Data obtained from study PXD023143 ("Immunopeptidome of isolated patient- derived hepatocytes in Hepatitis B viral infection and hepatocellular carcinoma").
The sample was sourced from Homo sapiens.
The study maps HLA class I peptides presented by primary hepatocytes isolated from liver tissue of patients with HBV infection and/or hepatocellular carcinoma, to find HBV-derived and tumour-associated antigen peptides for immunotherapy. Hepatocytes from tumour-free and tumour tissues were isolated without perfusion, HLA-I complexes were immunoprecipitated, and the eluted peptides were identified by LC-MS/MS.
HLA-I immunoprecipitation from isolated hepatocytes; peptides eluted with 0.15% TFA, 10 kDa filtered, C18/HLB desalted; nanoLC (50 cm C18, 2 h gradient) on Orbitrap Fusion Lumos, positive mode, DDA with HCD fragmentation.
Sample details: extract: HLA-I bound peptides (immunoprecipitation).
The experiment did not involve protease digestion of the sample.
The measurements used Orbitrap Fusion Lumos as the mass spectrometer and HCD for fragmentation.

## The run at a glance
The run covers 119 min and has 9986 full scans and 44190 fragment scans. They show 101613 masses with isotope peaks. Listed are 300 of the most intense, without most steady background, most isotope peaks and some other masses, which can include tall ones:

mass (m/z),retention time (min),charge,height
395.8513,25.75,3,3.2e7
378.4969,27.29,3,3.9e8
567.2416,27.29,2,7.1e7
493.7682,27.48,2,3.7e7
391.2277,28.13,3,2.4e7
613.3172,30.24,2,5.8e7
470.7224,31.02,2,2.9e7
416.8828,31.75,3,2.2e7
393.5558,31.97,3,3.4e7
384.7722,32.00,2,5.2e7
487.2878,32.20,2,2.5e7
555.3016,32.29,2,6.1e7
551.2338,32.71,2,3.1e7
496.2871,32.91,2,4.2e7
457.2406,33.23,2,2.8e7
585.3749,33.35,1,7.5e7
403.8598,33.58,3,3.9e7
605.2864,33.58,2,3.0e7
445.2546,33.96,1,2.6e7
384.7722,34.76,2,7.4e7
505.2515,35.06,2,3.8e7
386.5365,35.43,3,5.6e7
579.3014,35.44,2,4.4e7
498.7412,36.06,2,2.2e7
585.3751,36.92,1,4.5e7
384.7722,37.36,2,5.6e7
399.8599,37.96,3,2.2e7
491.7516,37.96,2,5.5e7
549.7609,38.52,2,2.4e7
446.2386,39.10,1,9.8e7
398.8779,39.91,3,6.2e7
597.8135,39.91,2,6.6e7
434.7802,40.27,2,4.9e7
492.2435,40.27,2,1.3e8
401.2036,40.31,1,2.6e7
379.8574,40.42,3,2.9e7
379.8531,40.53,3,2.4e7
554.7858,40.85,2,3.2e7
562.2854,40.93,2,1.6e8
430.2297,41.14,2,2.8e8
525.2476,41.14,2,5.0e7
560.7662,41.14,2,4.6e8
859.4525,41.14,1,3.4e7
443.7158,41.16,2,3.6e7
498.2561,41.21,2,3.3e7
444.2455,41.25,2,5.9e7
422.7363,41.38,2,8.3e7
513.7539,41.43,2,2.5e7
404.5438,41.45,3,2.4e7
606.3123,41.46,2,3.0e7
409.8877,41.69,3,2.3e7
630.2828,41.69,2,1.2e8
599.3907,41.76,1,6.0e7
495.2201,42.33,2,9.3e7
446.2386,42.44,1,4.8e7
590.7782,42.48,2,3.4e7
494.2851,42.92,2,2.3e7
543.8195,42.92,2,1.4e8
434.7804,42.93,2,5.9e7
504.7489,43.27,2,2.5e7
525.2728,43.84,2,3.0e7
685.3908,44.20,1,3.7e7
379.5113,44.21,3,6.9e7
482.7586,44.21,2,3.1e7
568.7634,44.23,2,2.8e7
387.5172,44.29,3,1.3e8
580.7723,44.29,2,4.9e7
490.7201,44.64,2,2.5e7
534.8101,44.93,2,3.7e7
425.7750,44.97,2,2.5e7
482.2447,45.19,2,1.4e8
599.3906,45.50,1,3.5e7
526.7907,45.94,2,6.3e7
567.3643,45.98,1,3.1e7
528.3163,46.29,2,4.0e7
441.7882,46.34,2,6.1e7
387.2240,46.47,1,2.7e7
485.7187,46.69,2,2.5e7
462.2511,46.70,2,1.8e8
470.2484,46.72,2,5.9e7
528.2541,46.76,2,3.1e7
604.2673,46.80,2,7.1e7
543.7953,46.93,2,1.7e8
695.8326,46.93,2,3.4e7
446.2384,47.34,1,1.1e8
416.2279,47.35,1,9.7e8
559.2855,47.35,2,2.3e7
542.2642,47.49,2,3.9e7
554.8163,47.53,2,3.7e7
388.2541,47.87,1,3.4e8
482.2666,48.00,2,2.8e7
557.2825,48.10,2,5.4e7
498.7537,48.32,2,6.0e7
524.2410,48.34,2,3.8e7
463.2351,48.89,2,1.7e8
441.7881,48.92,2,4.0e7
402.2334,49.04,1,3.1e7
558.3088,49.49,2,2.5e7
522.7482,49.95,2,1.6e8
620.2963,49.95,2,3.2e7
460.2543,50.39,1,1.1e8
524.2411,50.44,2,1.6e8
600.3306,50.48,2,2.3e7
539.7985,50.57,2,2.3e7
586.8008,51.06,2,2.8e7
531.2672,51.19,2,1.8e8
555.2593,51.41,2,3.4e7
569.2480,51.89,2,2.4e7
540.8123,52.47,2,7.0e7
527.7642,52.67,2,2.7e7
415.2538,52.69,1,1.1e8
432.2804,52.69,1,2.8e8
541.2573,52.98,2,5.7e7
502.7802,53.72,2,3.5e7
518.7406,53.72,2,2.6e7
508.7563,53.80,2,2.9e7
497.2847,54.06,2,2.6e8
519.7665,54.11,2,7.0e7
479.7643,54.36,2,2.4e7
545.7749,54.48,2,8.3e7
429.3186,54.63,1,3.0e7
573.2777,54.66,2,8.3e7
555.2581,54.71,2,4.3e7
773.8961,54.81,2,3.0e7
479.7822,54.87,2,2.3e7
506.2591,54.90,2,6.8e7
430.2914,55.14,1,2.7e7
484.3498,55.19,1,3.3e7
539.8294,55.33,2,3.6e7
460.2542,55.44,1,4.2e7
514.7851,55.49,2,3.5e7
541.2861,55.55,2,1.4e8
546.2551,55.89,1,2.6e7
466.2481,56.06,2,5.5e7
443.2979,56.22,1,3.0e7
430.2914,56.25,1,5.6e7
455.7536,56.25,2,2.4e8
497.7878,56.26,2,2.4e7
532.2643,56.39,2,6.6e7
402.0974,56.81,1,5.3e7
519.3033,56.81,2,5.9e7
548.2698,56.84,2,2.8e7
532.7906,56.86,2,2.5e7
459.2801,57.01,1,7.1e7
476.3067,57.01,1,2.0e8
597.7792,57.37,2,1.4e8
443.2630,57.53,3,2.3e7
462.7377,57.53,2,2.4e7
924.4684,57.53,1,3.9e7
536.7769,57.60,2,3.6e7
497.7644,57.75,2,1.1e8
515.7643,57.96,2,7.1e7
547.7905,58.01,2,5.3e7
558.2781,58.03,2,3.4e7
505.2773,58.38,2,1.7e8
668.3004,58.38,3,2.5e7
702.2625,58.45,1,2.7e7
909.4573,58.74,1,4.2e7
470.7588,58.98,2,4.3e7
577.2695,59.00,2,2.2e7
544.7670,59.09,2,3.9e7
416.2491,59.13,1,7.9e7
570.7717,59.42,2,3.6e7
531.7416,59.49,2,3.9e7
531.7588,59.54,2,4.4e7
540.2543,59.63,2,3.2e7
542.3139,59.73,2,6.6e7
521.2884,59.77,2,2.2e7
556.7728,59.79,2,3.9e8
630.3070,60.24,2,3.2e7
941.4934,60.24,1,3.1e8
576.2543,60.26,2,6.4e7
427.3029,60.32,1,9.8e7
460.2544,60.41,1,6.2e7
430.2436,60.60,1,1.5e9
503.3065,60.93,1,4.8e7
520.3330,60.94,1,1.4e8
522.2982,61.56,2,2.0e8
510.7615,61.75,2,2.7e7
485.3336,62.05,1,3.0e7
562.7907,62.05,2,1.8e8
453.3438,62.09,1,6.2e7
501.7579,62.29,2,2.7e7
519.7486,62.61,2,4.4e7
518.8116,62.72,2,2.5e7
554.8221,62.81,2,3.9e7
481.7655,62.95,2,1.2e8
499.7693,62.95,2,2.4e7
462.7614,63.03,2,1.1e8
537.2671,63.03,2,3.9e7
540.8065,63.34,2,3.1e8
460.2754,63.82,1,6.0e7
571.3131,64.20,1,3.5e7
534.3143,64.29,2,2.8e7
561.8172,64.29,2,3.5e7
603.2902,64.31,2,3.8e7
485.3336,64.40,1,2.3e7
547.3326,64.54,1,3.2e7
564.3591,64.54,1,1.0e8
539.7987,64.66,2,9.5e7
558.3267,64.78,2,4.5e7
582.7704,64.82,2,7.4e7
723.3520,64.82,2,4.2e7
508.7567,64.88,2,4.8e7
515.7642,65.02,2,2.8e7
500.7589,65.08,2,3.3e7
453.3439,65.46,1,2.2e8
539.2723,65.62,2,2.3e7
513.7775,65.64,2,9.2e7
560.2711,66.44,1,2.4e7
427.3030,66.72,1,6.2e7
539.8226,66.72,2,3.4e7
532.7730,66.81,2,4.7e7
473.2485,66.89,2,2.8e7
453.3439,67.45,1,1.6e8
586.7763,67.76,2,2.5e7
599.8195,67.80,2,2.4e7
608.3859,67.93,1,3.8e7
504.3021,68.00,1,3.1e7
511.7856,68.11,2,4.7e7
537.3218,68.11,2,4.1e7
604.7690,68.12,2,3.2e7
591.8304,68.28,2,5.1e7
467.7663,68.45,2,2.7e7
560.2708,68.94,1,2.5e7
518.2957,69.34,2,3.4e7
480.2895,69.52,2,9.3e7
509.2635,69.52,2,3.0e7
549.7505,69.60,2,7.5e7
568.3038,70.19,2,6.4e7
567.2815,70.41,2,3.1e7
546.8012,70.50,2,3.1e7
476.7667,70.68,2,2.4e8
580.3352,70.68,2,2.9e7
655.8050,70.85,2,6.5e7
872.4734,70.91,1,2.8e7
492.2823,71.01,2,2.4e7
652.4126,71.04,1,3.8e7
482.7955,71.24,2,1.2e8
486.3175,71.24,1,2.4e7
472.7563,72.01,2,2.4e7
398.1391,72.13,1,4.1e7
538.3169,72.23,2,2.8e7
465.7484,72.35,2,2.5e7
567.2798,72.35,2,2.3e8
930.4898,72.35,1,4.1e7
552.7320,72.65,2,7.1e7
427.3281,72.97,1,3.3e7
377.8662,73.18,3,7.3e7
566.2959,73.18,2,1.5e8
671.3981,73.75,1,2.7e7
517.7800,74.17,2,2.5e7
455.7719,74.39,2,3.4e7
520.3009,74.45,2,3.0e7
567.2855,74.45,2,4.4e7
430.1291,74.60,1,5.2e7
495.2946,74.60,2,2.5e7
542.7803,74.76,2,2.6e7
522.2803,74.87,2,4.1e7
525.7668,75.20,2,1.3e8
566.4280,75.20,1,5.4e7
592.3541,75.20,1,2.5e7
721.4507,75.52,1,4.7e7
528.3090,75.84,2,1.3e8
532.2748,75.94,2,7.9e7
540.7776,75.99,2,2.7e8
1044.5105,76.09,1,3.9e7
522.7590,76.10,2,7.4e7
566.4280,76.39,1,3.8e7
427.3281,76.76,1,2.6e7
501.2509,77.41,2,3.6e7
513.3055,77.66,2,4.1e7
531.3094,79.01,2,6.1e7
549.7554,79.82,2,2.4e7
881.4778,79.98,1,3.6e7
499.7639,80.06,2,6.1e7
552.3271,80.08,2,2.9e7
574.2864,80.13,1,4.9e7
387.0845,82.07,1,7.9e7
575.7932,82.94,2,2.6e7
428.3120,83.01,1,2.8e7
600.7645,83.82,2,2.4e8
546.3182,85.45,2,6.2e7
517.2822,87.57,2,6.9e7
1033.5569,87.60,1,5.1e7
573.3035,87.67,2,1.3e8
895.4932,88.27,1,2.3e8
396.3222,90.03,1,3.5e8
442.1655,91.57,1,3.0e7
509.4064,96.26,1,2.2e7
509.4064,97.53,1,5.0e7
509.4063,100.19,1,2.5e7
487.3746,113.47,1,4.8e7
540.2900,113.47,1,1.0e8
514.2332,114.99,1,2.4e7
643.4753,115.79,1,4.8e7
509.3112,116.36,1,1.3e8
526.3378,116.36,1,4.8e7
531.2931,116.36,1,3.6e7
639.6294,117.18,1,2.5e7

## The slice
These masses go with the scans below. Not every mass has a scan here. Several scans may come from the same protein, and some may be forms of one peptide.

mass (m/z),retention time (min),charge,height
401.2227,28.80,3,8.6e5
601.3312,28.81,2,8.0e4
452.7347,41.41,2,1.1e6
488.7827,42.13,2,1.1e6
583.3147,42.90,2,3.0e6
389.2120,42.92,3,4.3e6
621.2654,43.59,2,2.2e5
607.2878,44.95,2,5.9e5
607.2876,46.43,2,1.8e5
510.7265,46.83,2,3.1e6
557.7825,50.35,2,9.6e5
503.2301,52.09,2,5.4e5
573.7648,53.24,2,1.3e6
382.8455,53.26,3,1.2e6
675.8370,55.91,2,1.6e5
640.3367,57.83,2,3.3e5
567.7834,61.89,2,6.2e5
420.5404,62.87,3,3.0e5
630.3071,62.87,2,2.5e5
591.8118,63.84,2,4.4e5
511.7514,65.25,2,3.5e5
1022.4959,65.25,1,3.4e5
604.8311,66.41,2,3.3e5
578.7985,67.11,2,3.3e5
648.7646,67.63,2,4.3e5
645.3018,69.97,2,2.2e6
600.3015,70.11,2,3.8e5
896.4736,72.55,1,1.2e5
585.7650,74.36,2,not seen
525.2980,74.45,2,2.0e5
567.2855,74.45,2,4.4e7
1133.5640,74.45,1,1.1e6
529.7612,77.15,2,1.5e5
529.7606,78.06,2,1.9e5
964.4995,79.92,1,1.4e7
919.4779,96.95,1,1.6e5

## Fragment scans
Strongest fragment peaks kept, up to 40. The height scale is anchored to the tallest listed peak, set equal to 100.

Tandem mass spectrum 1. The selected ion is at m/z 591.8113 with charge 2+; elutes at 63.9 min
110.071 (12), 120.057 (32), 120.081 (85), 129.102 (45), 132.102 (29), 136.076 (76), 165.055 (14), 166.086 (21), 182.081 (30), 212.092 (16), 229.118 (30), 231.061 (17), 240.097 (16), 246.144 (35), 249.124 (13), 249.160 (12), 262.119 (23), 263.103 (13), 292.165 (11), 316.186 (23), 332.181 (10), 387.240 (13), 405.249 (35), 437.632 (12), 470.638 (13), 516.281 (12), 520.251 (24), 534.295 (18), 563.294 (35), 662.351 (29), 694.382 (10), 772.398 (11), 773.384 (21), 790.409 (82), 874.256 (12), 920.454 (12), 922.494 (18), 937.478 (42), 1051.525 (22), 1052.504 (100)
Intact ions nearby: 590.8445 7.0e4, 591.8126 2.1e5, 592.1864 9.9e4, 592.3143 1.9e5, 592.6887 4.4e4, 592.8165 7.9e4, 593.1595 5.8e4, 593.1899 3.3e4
Fragment ions:
* 120.081 = imm. F
* 790.409 = b6
* 136.076 = imm. Y
* 937.478 = b7
* 405.249 = b3
* 246.144 = y2
* 229.118 = y2-NH3
* 662.351 = b5
* 132.102 = y1
* 262.119 = FN internal
* 1051.525 = b8
* 773.384 = b6-NH3
* 534.295 = b4
* 387.240 = b3-H2O
* 516.281 = b4-H2O
* 920.454 = b7-NH3
* 292.165 = b2
* 772.398 = b6-H2O
Interpretation: KYLEQQFNL (prob. 0.99)

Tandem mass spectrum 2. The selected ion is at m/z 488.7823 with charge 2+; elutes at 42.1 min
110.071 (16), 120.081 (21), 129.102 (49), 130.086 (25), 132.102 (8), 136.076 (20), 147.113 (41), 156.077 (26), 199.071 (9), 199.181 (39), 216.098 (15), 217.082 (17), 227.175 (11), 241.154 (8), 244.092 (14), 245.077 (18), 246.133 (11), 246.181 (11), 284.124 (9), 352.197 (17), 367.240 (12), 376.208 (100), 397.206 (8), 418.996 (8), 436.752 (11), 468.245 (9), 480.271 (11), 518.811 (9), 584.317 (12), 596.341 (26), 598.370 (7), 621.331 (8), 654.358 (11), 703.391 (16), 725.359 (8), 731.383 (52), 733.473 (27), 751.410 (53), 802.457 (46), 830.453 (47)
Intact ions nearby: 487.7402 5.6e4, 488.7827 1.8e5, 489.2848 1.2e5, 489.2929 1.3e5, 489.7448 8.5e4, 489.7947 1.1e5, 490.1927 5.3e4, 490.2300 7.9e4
Fragment ions:
* 731.383 = b6
* 129.102 = y1-H2O
* 830.453 = b7
* 802.457 = a7
* 147.113 = y1
* 733.473 = y6
* 130.086 = y1-NH3
* 120.081 = imm. F
* 703.391 = a6
* 216.098 = a2
* 244.092 = b2
* 584.317 = b5
* 367.240 = y6(2+)
* 480.271 = precursor-NH3(2+)
* 246.181 = y2
Interpretation: NELRAFVK (prob. 0.99)

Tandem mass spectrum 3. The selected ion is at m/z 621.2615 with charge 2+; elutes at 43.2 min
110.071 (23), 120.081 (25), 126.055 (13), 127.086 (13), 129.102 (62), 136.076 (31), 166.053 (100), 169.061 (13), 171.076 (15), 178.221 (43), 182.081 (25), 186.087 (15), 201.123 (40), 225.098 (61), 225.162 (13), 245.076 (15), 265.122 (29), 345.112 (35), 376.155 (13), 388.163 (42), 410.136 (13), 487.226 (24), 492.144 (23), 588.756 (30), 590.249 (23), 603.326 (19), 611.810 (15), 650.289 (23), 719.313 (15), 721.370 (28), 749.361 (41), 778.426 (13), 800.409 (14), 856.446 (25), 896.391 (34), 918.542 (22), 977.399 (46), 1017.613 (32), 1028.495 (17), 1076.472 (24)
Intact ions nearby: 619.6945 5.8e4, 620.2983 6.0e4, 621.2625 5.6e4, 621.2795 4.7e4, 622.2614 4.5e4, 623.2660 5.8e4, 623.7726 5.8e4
Fragment ions:
* 166.053 = y1
* 225.098 = b2
* 977.399 = b8
* 388.163 = b3
* 201.123 = y2-CH4SO
* 136.076 = imm. Y
* 265.122 = y2
* 1076.472 = b9
* 110.071 = imm. H
* 590.249 = PYAEE internal
* 719.313 = b6
* 376.155 = y3-H2O
Interpretation: SHYPYAEEVM[Oxidation] (prob. 0.99)

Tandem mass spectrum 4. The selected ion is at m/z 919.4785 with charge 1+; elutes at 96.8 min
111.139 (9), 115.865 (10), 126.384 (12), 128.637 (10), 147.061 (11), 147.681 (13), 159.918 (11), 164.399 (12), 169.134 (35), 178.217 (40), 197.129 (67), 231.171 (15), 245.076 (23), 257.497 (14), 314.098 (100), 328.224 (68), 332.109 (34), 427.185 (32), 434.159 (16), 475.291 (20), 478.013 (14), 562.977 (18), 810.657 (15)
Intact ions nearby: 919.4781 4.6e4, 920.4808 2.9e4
Fragment ions:
* 328.224 = y3
* 332.109 = b3
* 427.185 = b4-H2O
* 245.076 = b2
* 475.291 = y4
* 231.171 = y2
Interpretation: DESLFPVL (prob. 0.99)

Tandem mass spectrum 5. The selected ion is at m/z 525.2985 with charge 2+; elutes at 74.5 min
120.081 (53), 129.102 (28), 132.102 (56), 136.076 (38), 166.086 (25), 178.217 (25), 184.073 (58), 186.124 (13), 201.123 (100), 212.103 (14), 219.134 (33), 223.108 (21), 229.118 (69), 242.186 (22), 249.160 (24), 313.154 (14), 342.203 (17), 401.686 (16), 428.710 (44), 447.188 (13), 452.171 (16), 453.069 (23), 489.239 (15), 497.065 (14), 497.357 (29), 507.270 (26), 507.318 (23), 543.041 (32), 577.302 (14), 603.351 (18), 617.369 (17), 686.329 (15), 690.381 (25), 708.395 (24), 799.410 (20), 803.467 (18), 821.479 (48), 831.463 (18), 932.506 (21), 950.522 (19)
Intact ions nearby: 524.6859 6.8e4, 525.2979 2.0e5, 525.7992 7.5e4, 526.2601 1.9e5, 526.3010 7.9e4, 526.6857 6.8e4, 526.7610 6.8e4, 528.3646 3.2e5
Fragment ions:
* 201.123 = a2
* 229.118 = b2
* 132.102 = y1
* 120.081 = imm. F
* 821.479 = y7
* 219.134 = y2
* 690.381 = y6-H2O
* 708.395 = y6
* 242.186 = LK internal
* 932.506 = y8-H2O
* 950.522 = y8
* 831.463 = b7
* 803.467 = y7-H2O
* 617.369 = b5
* 342.203 = b3
Interpretation: VELKFVDSL (prob. 0.60) or VELKFVDSI (prob. 0.35)

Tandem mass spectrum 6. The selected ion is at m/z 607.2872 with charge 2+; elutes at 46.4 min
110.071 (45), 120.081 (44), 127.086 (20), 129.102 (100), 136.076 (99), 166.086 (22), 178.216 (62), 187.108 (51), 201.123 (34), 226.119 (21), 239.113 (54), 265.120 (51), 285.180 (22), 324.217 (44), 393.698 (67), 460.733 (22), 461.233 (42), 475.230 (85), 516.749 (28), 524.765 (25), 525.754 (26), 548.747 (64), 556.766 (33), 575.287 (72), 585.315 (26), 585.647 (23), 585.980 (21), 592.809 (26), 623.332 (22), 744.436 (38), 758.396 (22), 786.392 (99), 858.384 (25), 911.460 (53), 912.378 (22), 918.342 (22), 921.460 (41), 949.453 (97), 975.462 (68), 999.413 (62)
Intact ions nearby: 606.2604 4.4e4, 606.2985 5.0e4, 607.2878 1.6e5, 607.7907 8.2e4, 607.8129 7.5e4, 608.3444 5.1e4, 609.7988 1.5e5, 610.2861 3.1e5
Fragment ions:
* 136.076 = imm. Y
* 786.392 = b6
* 949.453 = b7
* 475.230 = b7(2+)
* 575.287 = precursor-CH4SO(2+)
* 975.462 = y7
* 393.698 = b6(2+)
* 548.747 = b8(2+)
* 239.113 = b2
* 911.460 = y7-CH4SO
* 265.120 = y2
* 110.071 = imm. H
* 921.460 = a7
* 201.123 = y2-CH4SO
* 556.766 = y8(2+)
* 524.765 = y8-CH4SO(2+)
* 758.396 = a6
* 623.332 = b5
Interpretation: THDRIYYM[Oxidation]V (prob. 0.60) or THDRLYYM[Oxidation]V (prob. 0.35)

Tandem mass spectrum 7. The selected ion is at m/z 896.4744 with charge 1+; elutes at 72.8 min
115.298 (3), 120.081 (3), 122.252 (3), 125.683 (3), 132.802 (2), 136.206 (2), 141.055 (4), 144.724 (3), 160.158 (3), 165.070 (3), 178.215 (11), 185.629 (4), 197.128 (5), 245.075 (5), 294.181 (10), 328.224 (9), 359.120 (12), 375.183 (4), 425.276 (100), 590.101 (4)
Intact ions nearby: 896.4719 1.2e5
Fragment ions:
* 425.276 = y4
* 359.120 = b3
* 294.181 = PPV internal
* 328.224 = y3
* 197.128 = PV internal
* 245.075 = b2
Interpretation: DENLPPVI (prob. 0.95)

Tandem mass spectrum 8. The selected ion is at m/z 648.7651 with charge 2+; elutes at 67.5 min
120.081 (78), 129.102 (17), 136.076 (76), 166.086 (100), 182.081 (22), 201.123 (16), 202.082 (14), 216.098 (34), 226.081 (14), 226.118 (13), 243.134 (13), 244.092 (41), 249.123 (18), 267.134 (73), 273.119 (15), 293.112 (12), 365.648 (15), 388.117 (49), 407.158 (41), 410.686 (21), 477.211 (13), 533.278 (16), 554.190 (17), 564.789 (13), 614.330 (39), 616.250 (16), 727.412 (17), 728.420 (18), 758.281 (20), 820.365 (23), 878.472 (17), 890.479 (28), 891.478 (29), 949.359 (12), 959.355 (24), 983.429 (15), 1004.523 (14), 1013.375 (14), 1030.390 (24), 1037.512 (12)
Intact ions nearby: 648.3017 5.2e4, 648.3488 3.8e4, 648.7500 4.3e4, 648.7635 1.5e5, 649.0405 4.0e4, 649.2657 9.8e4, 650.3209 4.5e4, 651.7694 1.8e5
Fragment ions:
* 166.086 = y1
* 120.081 = imm. F
* 136.076 = imm. Y
* 267.134 = y2
* 244.092 = b2
* 407.158 = b3
* 216.098 = a2
* 959.355 = b8
* 1030.390 = b9
* 758.281 = b6
* 249.123 = y2-H2O
* 554.190 = b4
* 273.119 = SNA internal
* 202.082 = SN internal
* 1013.375 = b9-NH3
* 226.081 = b2-H2O
* 293.112 = EY internal
Interpretation: NEYM[Oxidation]GFSNATF (prob. 0.99)

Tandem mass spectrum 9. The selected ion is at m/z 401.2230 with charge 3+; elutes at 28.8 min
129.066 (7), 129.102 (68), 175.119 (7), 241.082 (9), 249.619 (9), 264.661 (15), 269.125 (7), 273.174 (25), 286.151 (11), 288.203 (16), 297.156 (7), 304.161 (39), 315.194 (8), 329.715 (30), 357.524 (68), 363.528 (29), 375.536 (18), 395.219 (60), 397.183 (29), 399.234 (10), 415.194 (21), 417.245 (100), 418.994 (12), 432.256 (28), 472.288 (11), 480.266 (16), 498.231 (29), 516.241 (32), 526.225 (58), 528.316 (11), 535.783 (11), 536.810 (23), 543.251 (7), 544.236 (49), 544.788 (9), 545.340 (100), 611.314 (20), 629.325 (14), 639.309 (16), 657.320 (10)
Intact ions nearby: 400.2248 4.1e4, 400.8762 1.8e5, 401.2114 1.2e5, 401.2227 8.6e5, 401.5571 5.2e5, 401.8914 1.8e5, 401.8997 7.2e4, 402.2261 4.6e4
Fragment ions:
* 545.340 = y4
* 417.245 = y3
* 395.219 = precursor-H2O(3+)
* 526.225 = b4-H2O
* 544.236 = b4
* 516.241 = a4
* 329.715 = y5(2+)
* 397.183 = b3-H2O
* 273.174 = y4(2+)
* 536.810 = y8(2+)
* 415.194 = b3
* 288.203 = y2
* 639.309 = b5-H2O
* 264.661 = y4-NH3(2+)
* 629.325 = a5
* 286.151 = ER internal
* 535.783 = b8(2+)
* 472.288 = y7(2+)
* 528.316 = y4-NH3
* 399.234 = y3-H2O
* 657.320 = b5
* 241.082 = b2-H2O
* 315.194 = y7(3+)
Interpretation: EEREIKERI (prob. 0.99)

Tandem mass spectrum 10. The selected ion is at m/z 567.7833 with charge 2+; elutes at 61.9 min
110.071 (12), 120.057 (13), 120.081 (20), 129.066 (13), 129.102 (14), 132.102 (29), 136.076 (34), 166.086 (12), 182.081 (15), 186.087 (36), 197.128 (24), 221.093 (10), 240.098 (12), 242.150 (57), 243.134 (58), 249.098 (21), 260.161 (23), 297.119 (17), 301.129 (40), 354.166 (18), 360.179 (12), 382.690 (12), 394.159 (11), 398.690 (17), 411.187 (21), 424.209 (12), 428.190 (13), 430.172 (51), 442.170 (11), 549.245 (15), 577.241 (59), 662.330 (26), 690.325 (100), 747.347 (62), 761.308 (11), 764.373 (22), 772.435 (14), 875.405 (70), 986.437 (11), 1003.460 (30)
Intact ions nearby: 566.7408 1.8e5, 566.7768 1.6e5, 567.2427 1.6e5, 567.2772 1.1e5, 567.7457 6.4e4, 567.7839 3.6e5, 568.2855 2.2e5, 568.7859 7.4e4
Fragment ions:
* 690.325 = b5
* 875.405 = b7
* 747.347 = b6
* 577.241 = b4
* 243.134 = y2-NH3
* 242.150 = y2-H2O
* 430.172 = b3
* 301.129 = b2
* 186.087 = GQ internal
* 136.076 = imm. Y
* 1003.460 = b8
* 132.102 = y1
* 662.330 = a5
* 260.161 = y2
* 120.081 = imm. F
* 549.245 = a4
* 110.071 = imm. H
* 986.437 = b8-NH3
Interpretation: YHEFLGQQI (prob. 0.99)

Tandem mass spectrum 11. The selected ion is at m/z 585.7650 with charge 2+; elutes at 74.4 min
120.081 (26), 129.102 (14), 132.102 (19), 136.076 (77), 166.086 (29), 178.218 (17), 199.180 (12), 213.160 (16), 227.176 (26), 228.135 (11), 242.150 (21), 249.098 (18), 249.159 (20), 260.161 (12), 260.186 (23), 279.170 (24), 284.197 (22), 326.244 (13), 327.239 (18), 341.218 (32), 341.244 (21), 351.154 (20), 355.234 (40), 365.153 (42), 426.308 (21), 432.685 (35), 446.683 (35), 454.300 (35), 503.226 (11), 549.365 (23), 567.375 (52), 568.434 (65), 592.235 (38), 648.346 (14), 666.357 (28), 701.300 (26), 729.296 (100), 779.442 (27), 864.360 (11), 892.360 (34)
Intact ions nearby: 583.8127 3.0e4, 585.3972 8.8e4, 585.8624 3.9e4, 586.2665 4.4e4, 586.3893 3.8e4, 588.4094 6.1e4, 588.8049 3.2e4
Fragment ions:
* 729.296 = b6
* 136.076 = imm. Y
* 365.153 = b6(2+)
* 592.235 = b5
* 446.683 = b7(2+)
* 892.360 = b7
* 166.086 = y1
* 701.300 = a6
* 120.081 = imm. F
* 279.170 = y2
* 249.098 = b2
* 503.226 = b8(2+)
* 864.360 = a7
Interpretation: [Gln->pyro-Glu]-QHDLDHYLF (prob. 0.99)

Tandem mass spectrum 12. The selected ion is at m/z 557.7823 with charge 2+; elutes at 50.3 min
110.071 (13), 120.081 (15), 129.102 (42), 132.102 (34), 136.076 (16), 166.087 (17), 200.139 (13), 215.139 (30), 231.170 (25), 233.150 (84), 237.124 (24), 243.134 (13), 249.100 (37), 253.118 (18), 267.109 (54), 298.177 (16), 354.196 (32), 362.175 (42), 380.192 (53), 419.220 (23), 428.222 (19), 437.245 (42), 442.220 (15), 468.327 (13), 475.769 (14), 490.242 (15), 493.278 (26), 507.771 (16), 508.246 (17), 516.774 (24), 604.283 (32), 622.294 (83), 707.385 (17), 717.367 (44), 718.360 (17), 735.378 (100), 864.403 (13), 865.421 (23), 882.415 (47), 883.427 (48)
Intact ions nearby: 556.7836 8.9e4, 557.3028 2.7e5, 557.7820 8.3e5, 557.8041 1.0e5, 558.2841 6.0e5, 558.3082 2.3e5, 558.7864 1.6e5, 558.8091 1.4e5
Fragment ions:
* 735.378 = b6
* 233.150 = y2
* 622.294 = b5
* 267.109 = b2
* 380.192 = b3
* 882.415 = b7
* 717.367 = b6-H2O
* 362.175 = y3-H2O
* 249.100 = b2-H2O
* 132.102 = y1
* 604.283 = b5-H2O
* 215.139 = y2-H2O
* 508.246 = b4
* 707.385 = a6
* 490.242 = b4-H2O
* 110.071 = imm. H
* 864.403 = b7-H2O
Interpretation: EHIQNIM[Oxidation]TL (prob. 0.99)

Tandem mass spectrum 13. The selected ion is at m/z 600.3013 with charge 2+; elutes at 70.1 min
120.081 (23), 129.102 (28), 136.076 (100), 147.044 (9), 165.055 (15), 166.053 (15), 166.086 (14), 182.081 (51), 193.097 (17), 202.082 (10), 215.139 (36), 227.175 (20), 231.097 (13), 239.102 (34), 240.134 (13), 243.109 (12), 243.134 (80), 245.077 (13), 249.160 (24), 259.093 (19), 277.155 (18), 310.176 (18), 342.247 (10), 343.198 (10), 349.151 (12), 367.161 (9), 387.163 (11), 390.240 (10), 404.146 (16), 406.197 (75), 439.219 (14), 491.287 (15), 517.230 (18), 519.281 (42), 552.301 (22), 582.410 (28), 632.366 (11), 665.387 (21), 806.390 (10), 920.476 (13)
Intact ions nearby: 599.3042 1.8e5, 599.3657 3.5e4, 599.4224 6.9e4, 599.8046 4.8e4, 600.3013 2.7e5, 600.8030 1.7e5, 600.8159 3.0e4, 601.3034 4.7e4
Fragment ions:
* 136.076 = imm. Y
* 243.134 = b2
* 406.197 = b3
* 182.081 = y1
* 519.281 = b4
* 215.139 = a2
* 239.102 = y2
* 249.160 = YI-CO internal
* 227.175 = IL internal
* 277.155 = YI internal
* 491.287 = a4
* 243.109 = NQ internal
* 349.151 = y3-H2O
* 632.366 = b5
* 387.163 = SNQG internal
* 202.082 = SN internal
* 390.240 = YIL internal
* 367.161 = y3
Interpretation: IEYILSNQGY (prob. 0.99)

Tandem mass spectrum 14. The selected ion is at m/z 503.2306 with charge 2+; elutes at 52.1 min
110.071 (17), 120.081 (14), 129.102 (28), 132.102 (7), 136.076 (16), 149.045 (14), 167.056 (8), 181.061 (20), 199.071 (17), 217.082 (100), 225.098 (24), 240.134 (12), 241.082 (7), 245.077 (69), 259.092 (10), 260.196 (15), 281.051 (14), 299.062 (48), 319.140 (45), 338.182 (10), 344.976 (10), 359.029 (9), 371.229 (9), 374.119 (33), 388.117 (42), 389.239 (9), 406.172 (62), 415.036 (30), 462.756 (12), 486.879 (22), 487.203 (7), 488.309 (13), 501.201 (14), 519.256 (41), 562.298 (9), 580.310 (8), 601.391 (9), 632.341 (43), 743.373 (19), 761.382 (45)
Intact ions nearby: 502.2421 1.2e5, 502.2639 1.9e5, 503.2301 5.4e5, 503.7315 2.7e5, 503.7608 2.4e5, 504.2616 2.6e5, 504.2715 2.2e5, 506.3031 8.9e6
Fragment ions:
* 217.082 = a2
* 245.077 = b2
* 406.172 = y3
* 761.382 = y6
* 319.140 = y2
* 632.341 = y5
* 519.256 = y4
* 374.119 = b3
* 225.098 = SH internal
* 743.373 = y6-H2O
* 110.071 = imm. H
* 136.076 = imm. Y
* 338.182 = ISH internal
* 259.092 = EE internal
* 487.203 = b4
* 241.082 = EE-H2O internal
Interpretation: DEELISHY (prob. 0.98)

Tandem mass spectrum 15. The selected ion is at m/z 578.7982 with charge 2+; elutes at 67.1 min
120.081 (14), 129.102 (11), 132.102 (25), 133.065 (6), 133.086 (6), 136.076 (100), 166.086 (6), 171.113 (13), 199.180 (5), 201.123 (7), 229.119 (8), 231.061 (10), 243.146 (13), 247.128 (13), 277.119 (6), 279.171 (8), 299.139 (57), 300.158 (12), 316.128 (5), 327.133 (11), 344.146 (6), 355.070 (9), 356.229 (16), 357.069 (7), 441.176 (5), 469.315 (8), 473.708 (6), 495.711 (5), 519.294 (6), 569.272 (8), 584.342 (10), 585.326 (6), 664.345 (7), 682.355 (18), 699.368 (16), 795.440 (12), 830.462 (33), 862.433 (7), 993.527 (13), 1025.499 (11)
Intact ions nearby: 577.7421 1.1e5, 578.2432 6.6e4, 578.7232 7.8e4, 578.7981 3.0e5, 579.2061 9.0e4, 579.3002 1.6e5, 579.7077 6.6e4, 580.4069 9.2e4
Fragment ions:
* 136.076 = imm. Y
* 299.139 = a2
* 830.462 = y7
* 132.102 = y1
* 682.355 = b5
* 356.229 = NKI internal
* 247.128 = y2
* 993.527 = y8
* 243.146 = NK internal
* 795.440 = b6
* 327.133 = b2
* 1025.499 = b8
* 231.061 = DD internal
* 469.315 = NKII internal
* 229.119 = y2-H2O
* 569.272 = b4
* 664.345 = b5-H2O
* 344.146 = y3-H2O
* 519.294 = YNKI internal
* 441.176 = b3
Interpretation: YYNKIIDDL (prob. 0.99)

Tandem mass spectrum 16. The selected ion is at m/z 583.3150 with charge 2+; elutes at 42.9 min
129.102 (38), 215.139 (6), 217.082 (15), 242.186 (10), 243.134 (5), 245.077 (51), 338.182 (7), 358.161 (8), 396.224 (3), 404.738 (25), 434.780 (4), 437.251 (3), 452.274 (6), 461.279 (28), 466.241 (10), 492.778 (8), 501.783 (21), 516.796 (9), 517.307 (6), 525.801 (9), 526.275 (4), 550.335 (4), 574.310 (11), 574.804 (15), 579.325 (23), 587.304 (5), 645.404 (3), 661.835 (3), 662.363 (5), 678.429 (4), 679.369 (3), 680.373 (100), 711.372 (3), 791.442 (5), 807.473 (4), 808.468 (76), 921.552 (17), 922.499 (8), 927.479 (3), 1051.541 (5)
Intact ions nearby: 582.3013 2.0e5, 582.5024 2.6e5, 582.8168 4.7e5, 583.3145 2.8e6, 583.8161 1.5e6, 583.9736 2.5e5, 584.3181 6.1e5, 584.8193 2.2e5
Fragment ions:
* 680.373 = y5
* 808.468 = y6
* 245.077 = b2
* 461.279 = y7(2+)
* 404.738 = y6(2+)
* 579.325 = y4
* 921.552 = y7
* 217.082 = a2
* 574.804 = precursor-NH3(2+)
* 574.310 = precursor-H2O(2+)
* 466.241 = y3
* 242.186 = IK internal
* 516.796 = y8-H2O(2+)
* 525.801 = y8(2+)
* 358.161 = b3
* 492.778 = b8(2+)
* 338.182 = y2
* 215.139 = TL internal
* 452.274 = y7-H2O(2+)
* 791.442 = y6-NH3
* 662.363 = y5-H2O
* 243.134 = EI internal
* 587.304 = b5
* 396.224 = y6-NH3(2+)
Interpretation: DEIKTLQRY (prob. 0.99)

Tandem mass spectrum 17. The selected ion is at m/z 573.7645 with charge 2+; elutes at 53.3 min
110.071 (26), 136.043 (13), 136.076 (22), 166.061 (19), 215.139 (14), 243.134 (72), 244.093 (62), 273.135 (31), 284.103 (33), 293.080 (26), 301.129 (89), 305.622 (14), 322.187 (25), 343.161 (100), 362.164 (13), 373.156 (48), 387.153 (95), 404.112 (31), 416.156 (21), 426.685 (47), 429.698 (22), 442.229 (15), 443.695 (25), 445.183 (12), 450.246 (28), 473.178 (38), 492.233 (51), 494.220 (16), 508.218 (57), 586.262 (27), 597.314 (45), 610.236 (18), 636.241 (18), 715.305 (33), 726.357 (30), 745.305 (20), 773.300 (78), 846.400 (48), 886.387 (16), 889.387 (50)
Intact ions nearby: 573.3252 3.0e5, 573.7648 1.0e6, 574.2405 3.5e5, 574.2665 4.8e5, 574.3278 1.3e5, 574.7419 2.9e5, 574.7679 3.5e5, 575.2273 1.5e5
Fragment ions:
* 387.153 = b6(2+)
* 301.129 = b2
* 773.300 = b6
* 243.134 = y2-H2O
* 508.218 = b8(2+)
* 492.233 = y8(2+)
* 846.400 = y7
* 473.178 = HDYG internal
* 273.135 = a2
* 110.071 = imm. H
* 443.695 = b7(2+)
* 136.076 = imm. Y
* 416.156 = b3
* 745.305 = a6
* 636.241 = b5
* 886.387 = b7
Interpretation: YHDYGHLEL (prob. 0.99)

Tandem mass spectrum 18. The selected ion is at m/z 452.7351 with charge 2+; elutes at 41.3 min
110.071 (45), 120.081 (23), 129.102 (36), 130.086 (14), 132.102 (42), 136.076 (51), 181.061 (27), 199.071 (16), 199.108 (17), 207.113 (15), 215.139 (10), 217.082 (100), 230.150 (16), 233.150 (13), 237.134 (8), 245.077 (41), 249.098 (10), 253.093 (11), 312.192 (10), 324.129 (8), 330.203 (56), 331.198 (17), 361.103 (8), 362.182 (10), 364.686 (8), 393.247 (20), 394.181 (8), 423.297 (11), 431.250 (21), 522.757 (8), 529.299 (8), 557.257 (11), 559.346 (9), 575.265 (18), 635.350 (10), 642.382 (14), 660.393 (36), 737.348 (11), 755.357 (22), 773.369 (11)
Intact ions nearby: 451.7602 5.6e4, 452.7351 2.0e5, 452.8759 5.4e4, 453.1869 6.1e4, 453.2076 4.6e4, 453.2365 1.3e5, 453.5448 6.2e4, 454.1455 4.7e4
Fragment ions:
* 217.082 = a2
* 330.203 = y3
* 132.102 = y1
* 245.077 = b2
* 660.393 = y6
* 755.357 = b7-H2O
* 431.250 = y4
* 575.265 = b5
* 199.108 = TP internal
* 331.198 = TKT internal
* 230.150 = TK internal
* 642.382 = y6-H2O
* 233.150 = y2
* 557.257 = b5-H2O
* 773.369 = b7
* 312.192 = y3-H2O
* 215.139 = y2-H2O
* 559.346 = y5
Interpretation: DETKTPTL (prob. 0.99)

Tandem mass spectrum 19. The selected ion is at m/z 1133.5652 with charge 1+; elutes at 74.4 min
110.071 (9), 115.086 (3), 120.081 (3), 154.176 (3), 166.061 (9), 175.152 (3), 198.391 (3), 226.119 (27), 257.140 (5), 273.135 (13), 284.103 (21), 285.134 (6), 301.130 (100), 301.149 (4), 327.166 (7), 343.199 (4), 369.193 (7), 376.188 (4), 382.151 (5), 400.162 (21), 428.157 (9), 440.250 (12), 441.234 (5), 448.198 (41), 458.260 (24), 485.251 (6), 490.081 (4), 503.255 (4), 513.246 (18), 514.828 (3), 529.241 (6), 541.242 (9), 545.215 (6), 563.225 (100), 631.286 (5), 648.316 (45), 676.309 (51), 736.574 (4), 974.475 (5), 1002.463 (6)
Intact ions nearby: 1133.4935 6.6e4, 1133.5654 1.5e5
Fragment ions:
* 301.130 = b2
* 563.225 = b4
* 676.309 = b5
* 648.316 = a5
* 448.198 = b3
* 226.119 = PQ internal
* 458.260 = y4
* 400.162 = HFD internal
* 513.246 = HFDL internal
* 273.135 = a2
* 440.250 = y4-H2O
* 110.071 = imm. H
* 327.166 = PQT internal
* 285.134 = HF internal
* 1002.463 = b8
* 545.215 = b4-H2O
* 974.475 = a8
* 441.234 = y4-NH3
* 257.140 = HF-CO internal
* 376.188 = FDL internal
* 343.199 = y3-H2O
* 120.081 = imm. F
Interpretation: YHFDLPQTL (prob. 0.99)

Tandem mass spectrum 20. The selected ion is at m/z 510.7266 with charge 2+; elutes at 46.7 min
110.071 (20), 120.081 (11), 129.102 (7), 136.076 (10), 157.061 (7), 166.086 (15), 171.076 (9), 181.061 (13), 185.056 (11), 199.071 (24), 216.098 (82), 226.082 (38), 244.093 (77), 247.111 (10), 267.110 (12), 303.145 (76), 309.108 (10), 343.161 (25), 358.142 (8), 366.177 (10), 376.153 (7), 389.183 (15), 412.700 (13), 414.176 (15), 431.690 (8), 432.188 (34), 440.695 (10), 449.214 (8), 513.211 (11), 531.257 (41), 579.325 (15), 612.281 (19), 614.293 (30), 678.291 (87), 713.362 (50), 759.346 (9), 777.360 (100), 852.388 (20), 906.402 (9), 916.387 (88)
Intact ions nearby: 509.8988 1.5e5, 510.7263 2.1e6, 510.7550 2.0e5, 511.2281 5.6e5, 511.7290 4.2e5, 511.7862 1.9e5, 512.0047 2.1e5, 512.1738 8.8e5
Fragment ions:
* 777.360 = y6
* 678.291 = y5
* 216.098 = a2
* 244.093 = b2
* 303.145 = y2
* 713.362 = y6-CH4SO
* 531.257 = y4
* 226.082 = b2-H2O
* 432.188 = y3
* 614.293 = y5-CH4SO
* 343.161 = b3
* 110.071 = imm. H
* 414.176 = y3-H2O
* 166.086 = y1
* 389.183 = y6(2+)
* 267.110 = EH internal
* 120.081 = imm. F
* 513.211 = M[Oxidation]VEH internal
* 366.177 = VEH internal
* 247.111 = VM[Oxidation] internal
* 906.402 = y7
* 759.346 = y6-H2O
* 358.142 = EVM[Oxidation]-H2O internal
* 376.153 = EVM[Oxidation] internal
Interpretation: NEVM[Oxidation]VEHF (prob. 0.99)

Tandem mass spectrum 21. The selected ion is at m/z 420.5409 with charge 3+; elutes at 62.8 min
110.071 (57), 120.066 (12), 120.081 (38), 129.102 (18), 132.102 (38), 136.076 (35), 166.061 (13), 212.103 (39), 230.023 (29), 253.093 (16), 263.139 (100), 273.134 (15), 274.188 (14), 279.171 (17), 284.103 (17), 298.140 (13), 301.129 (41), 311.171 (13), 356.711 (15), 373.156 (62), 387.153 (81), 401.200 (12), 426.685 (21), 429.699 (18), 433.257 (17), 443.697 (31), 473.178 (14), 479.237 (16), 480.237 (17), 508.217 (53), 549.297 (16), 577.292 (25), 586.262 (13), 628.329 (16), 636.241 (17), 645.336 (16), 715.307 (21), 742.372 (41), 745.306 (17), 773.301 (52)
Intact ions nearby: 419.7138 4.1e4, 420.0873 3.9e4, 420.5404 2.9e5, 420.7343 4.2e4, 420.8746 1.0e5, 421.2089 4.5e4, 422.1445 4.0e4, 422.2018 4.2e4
Against scan 17, the neutral mass is about 113.09 Da heavier. The peaks in common include scan 17's b2, b5, b6, b6(2+), b7(2+) and b8(2+).
Fragment ions:
* 387.153 = b6(2+)
* 110.071 = imm. H
* 508.217 = b8(2+)
* 773.301 = b6
* 301.129 = b2
* 132.102 = y1
* 136.076 = imm. Y
* 443.697 = b7(2+)
* 636.241 = b5
* 745.306 = a6
* 273.134 = a2
* 473.178 = HDYG internal
Interpretation: YHDYGHLELI (prob. 0.99)

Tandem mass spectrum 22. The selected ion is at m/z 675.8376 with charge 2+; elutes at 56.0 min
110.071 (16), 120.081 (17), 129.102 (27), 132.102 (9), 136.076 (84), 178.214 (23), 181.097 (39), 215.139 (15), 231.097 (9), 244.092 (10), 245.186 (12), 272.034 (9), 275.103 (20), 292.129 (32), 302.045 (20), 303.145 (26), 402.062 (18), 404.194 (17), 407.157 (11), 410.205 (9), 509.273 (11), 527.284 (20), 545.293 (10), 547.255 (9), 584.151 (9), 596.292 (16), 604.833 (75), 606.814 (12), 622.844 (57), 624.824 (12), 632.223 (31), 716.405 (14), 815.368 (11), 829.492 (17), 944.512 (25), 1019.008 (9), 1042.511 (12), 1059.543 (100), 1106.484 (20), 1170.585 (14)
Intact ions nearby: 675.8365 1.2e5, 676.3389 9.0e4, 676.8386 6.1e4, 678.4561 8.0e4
Fragment ions:
* 1059.543 = y9
* 136.076 = imm. Y
* 292.129 = b2
* 944.512 = y8
* 275.103 = b2-NH3
* 1106.484 = b9
* 829.492 = y7
* 716.405 = y6
* 1170.585 = y10-NH3
* 245.186 = y2
* 1042.511 = y9-NH3
* 407.157 = b3
* 244.092 = QD internal
* 132.102 = y1
Interpretation: YQDDINRSNLL (prob. 0.99)

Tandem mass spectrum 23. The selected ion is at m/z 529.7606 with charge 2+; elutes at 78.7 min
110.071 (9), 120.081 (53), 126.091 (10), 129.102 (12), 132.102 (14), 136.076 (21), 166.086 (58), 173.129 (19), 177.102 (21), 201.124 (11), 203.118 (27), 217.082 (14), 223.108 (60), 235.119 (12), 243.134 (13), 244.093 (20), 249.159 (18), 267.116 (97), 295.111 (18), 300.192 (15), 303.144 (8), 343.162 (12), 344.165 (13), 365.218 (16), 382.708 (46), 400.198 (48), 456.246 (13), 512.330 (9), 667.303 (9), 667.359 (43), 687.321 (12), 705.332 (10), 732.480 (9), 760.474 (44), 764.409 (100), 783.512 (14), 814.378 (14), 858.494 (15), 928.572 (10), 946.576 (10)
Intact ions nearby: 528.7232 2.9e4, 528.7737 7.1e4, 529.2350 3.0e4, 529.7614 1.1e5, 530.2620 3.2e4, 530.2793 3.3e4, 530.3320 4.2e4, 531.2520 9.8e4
Fragment ions:
* 764.409 = y7
* 267.116 = a2
* 166.086 = y1
* 120.081 = imm. F
* 400.198 = y3
* 382.708 = y7(2+)
* 667.359 = y6
* 295.111 = b2
* 365.218 = PPGI internal
* 456.246 = y8(2+)
* 235.119 = PH internal
* 110.071 = imm. H
* 303.144 = y2
Interpretation: M[Oxidation]FPPGIPHF (prob. 0.99)
Likely interfering peptide: IYTRLLPAL (2+, m/z 530.33): y1 132.102, y3 300.192, b6 760.474, y7 783.512, y8 946.576

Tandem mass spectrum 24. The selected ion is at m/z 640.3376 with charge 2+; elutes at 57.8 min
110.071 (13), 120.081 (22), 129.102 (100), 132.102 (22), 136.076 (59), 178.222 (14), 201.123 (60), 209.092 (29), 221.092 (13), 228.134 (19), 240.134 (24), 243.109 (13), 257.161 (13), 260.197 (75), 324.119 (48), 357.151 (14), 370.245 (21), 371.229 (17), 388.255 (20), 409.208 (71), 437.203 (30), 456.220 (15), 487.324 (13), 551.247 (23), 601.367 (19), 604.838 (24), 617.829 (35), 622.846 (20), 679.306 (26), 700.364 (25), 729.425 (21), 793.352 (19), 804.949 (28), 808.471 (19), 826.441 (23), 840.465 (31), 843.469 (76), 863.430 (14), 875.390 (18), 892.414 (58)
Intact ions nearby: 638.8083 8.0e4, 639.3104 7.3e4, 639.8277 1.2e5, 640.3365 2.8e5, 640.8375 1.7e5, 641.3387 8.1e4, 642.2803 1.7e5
Fragment ions:
* 843.469 = y7
* 260.197 = y2
* 409.208 = a4
* 892.414 = b8
* 324.119 = b3
* 437.203 = b4
* 209.092 = b2
* 679.306 = b6
* 826.441 = y7-NH3
* 551.247 = b5
* 132.102 = y1
* 729.425 = y6
* 370.245 = y3-H2O
* 388.255 = y3
* 793.352 = b7
* 601.367 = y5
* 228.134 = IN internal
* 875.390 = b8-NH3
* 371.229 = y3-NH3
* 456.220 = NQNV internal
* 357.151 = NQN internal
* 243.109 = NQ internal
* 487.324 = y4
* 257.161 = QK internal
Interpretation: [Gln->pyro-Glu]-QPDINQNVQKI (prob. 0.99)

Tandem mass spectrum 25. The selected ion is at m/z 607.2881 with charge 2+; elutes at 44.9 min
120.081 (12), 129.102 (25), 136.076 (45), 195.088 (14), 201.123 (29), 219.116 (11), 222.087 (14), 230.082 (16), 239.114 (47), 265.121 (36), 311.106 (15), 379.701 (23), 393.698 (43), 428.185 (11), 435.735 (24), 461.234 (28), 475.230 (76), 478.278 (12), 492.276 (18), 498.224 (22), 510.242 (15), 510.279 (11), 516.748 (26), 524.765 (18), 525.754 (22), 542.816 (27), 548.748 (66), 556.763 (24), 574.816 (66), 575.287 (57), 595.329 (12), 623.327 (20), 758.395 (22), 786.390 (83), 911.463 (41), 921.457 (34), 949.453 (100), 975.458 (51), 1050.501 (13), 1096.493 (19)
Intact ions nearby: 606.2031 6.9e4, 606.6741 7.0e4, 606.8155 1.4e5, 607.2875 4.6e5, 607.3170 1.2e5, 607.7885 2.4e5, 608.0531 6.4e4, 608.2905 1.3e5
Fragment ions:
* 949.453 = b7
* 786.390 = b6
* 475.230 = b7(2+)
* 548.748 = b8(2+)
* 575.287 = precursor-CH4SO(2+)
* 975.458 = y7
* 239.114 = b2
* 136.076 = imm. Y
* 393.698 = b6(2+)
* 911.463 = y7-CH4SO
* 265.121 = y2
* 921.457 = a7
* 201.123 = y2-CH4SO
* 556.763 = y8(2+)
* 758.395 = a6
* 623.327 = b5
* 1096.493 = b8
* 524.765 = y8-CH4SO(2+)
* 510.242 = b4
* 311.106 = YM[Oxidation] internal
* 595.329 = a5
* 428.185 = y3
Interpretation: THDRIYYM[Oxidation]V (prob. 0.60) or THDRLYYM[Oxidation]V (prob. 0.35)

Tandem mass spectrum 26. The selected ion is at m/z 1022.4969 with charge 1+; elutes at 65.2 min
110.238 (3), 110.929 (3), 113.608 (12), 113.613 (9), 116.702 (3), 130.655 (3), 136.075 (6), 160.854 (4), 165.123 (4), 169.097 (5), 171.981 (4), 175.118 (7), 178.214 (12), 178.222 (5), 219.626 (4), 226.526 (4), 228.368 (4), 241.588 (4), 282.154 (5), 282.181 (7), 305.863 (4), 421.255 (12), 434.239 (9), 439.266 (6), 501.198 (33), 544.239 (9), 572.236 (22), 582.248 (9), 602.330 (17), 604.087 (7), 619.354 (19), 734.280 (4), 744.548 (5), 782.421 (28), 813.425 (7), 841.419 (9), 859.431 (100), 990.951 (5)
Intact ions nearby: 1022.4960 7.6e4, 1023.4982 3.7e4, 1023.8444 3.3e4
Fragment ions:
* 501.198 = b4
* 782.421 = y6
* 572.236 = b5
* 619.354 = y5
* 602.330 = y5-NH3
* 841.419 = b7
* 544.239 = a5
* 282.181 = PAI internal
* 813.425 = a7
* 136.075 = imm. Y
Interpretation: [Gln->pyro-Glu]-QEYPAIRY (prob. 0.99)

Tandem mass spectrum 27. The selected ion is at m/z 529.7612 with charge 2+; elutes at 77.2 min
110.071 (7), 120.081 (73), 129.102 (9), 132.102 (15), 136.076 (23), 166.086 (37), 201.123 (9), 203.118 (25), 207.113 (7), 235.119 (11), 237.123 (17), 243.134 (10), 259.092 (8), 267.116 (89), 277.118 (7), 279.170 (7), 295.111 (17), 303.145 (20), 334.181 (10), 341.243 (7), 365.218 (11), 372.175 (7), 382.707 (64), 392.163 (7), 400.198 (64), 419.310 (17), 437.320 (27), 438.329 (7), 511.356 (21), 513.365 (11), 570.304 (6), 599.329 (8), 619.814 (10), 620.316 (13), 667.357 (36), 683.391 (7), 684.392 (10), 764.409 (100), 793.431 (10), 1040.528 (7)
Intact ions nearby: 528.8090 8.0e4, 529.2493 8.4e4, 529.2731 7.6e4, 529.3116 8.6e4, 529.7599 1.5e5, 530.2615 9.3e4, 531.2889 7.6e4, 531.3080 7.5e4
The same precursor as scan 23, but 2 min earlier. The peaks in common include scan 23's b2, y1, y2, y3, y6, y7 and y7(2+).
Fragment ions:
* 764.409 = y7
* 267.116 = a2
* 120.081 = imm. F
* 382.707 = y7(2+)
* 400.198 = y3
* 166.086 = y1
* 667.357 = y6
* 303.145 = y2
* 295.111 = b2
* 235.119 = PH internal
* 365.218 = PPGI internal
* 334.181 = y6(2+)
* 599.329 = PPGIPH internal
* 392.163 = b3
* 110.071 = imm. H
* 570.304 = y5
Interpretation: M[Oxidation]FPPGIPHF (prob. 0.99)

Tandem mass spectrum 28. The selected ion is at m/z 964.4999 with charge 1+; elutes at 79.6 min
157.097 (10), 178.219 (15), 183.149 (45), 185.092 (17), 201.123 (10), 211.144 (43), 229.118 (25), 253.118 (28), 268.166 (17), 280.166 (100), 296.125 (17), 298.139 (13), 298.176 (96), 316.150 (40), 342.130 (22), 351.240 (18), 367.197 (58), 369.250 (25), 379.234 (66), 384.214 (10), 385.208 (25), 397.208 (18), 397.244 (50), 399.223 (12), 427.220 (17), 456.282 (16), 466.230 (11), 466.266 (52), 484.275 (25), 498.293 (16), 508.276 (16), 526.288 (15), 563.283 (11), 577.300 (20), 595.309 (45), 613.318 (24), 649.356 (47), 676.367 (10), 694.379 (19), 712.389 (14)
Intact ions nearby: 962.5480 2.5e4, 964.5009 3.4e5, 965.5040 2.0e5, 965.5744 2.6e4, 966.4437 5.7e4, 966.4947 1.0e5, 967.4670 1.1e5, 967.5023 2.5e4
Fragment ions:
* 280.166 = SPL-H2O internal
* 298.176 = SPL internal
* 397.244 = PLSV internal
* 649.356 = y6
* 595.309 = b6-H2O
* 316.150 = b3
* 253.118 = y2
* 229.118 = b2
* 484.275 = PLSVS internal
* 385.208 = SPLS internal
* 613.318 = b6
* 694.379 = b7-H2O
* 427.220 = ESPL internal
* 508.276 = b5-H2O
* 498.293 = a5
* 526.288 = b5
* 712.389 = b7
* 201.123 = a2
Interpretation: VESPLSVSF (prob. 0.99)

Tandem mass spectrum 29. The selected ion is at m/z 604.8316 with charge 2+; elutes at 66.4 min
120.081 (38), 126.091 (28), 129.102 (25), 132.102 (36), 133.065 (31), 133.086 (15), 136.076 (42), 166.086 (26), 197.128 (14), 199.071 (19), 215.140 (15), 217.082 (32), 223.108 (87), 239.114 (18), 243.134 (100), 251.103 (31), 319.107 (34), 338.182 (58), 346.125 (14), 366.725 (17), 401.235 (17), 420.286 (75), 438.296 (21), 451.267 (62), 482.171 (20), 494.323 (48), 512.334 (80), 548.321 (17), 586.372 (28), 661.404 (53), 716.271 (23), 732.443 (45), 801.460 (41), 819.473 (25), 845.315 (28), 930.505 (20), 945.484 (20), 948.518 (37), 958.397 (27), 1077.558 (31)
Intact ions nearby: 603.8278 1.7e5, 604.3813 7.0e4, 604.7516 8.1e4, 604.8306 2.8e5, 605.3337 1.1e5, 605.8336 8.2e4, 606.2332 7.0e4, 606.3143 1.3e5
Fragment ions:
* 243.134 = y2-H2O
* 451.267 = b4
* 338.182 = b3
* 661.404 = b6
* 732.443 = b7
* 801.460 = b8-H2O
* 948.518 = b9
* 132.102 = y1
* 217.082 = SE internal
* 1077.558 = b10
* 819.473 = b8
* 930.505 = b9-H2O
* 199.071 = SE-H2O internal
* 239.114 = b2
* 366.725 = b7(2+)
* 548.321 = b5
* 401.235 = b8-H2O(2+)
* 346.125 = SEE internal
Interpretation: THVLPIASEEL (prob. 0.99)

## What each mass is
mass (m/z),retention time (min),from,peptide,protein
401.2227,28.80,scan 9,EEREIKERI,ST13 (or a close relative)
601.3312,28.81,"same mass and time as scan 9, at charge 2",EEREIKERI,ST13 (or a close relative)
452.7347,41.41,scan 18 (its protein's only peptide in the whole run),DETKTPTL,ZC3H11A (or a close relative) (rests on one peptide)
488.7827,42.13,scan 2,NELRAFVK,ST13 (or a close relative)
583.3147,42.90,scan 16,DEIKTLQRY,TENT5A
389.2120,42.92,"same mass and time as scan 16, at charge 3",DEIKTLQRY,TENT5A
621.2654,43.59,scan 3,SHYPYAEEVM[Oxidation],GUSB
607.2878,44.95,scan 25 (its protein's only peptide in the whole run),THDRIYYM[Oxidation]V (I or L uncertain),PHLDB2 (or a close relative) (rests on one peptide)
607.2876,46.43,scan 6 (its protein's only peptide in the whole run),THDRIYYM[Oxidation]V (I or L uncertain),PHLDB2 (or a close relative) (rests on one peptide)
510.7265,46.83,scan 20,NEVM[Oxidation]VEHF,RMND5A
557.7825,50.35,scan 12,EHIQNIM[Oxidation]TL,HOOK1
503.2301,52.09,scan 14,DEELISHY,USP25
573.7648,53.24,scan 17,YHDYGHLEL,GUSB
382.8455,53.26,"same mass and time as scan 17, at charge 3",YHDYGHLEL,GUSB
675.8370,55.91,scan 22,YQDDINRSNLL,USP8
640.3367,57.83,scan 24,[Gln->pyro-Glu]-QPDINQNVQKI,HOOK1
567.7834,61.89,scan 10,YHEFLGQQI,HOOK1
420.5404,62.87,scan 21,YHDYGHLELI,GUSB
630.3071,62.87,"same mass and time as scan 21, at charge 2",YHDYGHLELI,GUSB
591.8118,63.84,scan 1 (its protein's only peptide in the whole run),KYLEQQFNL,SLCO3A1 (rests on one peptide)
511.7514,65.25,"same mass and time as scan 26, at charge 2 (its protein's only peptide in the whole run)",[Gln->pyro-Glu]-QEYPAIRY,STXBP2 (rests on one peptide)
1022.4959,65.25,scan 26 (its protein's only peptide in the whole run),[Gln->pyro-Glu]-QEYPAIRY,STXBP2 (rests on one peptide)
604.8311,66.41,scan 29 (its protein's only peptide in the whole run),THVLPIASEEL,GRHL1 (rests on one peptide)
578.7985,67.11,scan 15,YYNKIIDDL,GBA3
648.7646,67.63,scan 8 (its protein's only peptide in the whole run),NEYM[Oxidation]GFSNATF,GLS2 (rests on one peptide)
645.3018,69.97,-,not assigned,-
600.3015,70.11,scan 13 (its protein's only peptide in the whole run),IEYILSNQGY,INF2 (rests on one peptide)
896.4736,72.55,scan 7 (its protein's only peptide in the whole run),DENLPPVI,NUP58 (rests on one peptide)
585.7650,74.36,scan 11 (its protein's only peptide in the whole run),[Gln->pyro-Glu]-QHDLDHYLF,GPR65 (rests on one peptide)
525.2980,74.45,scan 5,VELKFVDSL (I or L uncertain),TENT5A (or a close relative)
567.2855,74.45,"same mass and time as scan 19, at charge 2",YHFDLPQTL,GBA3
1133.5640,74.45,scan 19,YHFDLPQTL,GBA3
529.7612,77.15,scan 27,M[Oxidation]FPPGIPHF,GBA3
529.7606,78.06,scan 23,M[Oxidation]FPPGIPHF,GBA3
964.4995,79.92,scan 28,VESPLSVSF,RMND5A (or a close relative)
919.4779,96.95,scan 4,DESLFPVL,ERCC5

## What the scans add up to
- Scans 2 and 9: 2 peptides of Hsc70-interacting protein (ST13, P50502). These scans cover residues 7-14 and 243-251 of its 369 residues. Each could also come from a close relative.
- Scans 3, 17 and 21: 3 peptides of Beta-glucuronidase (GUSB, P08236). These scans cover residues 384-393 and 508-517 of its 651 residues.
- Scans 5 and 16: 2 peptides of Terminal nucleotidyltransferase 5A (TENT5A, Q96IP4). These scans cover residues 214-222 and 309-317 of its 442 residues. 1 of the peptides could also come from a close relative.
- Scans 10, 12 and 24: 3 peptides of Protein Hook homolog 1 (HOOK1, Q9UJC3). These scans cover residues 89-97, 136-144 and 575-585 of its 728 residues.
- Scans 15, 19, 23 and 27: 3 peptides of Cytosolic beta-glucosidase (GBA3, Q9H227). These scans cover residues 99-107, 119-127 and 178-186 of its 469 residues.
- Scans 20 and 28: 2 peptides of E3 ubiquitin-protein transferase RMND5A (RMND5A, Q9H871). These scans cover residues 119-126 and 278-286 of its 391 residues. 1 of the peptides could also come from a close relative.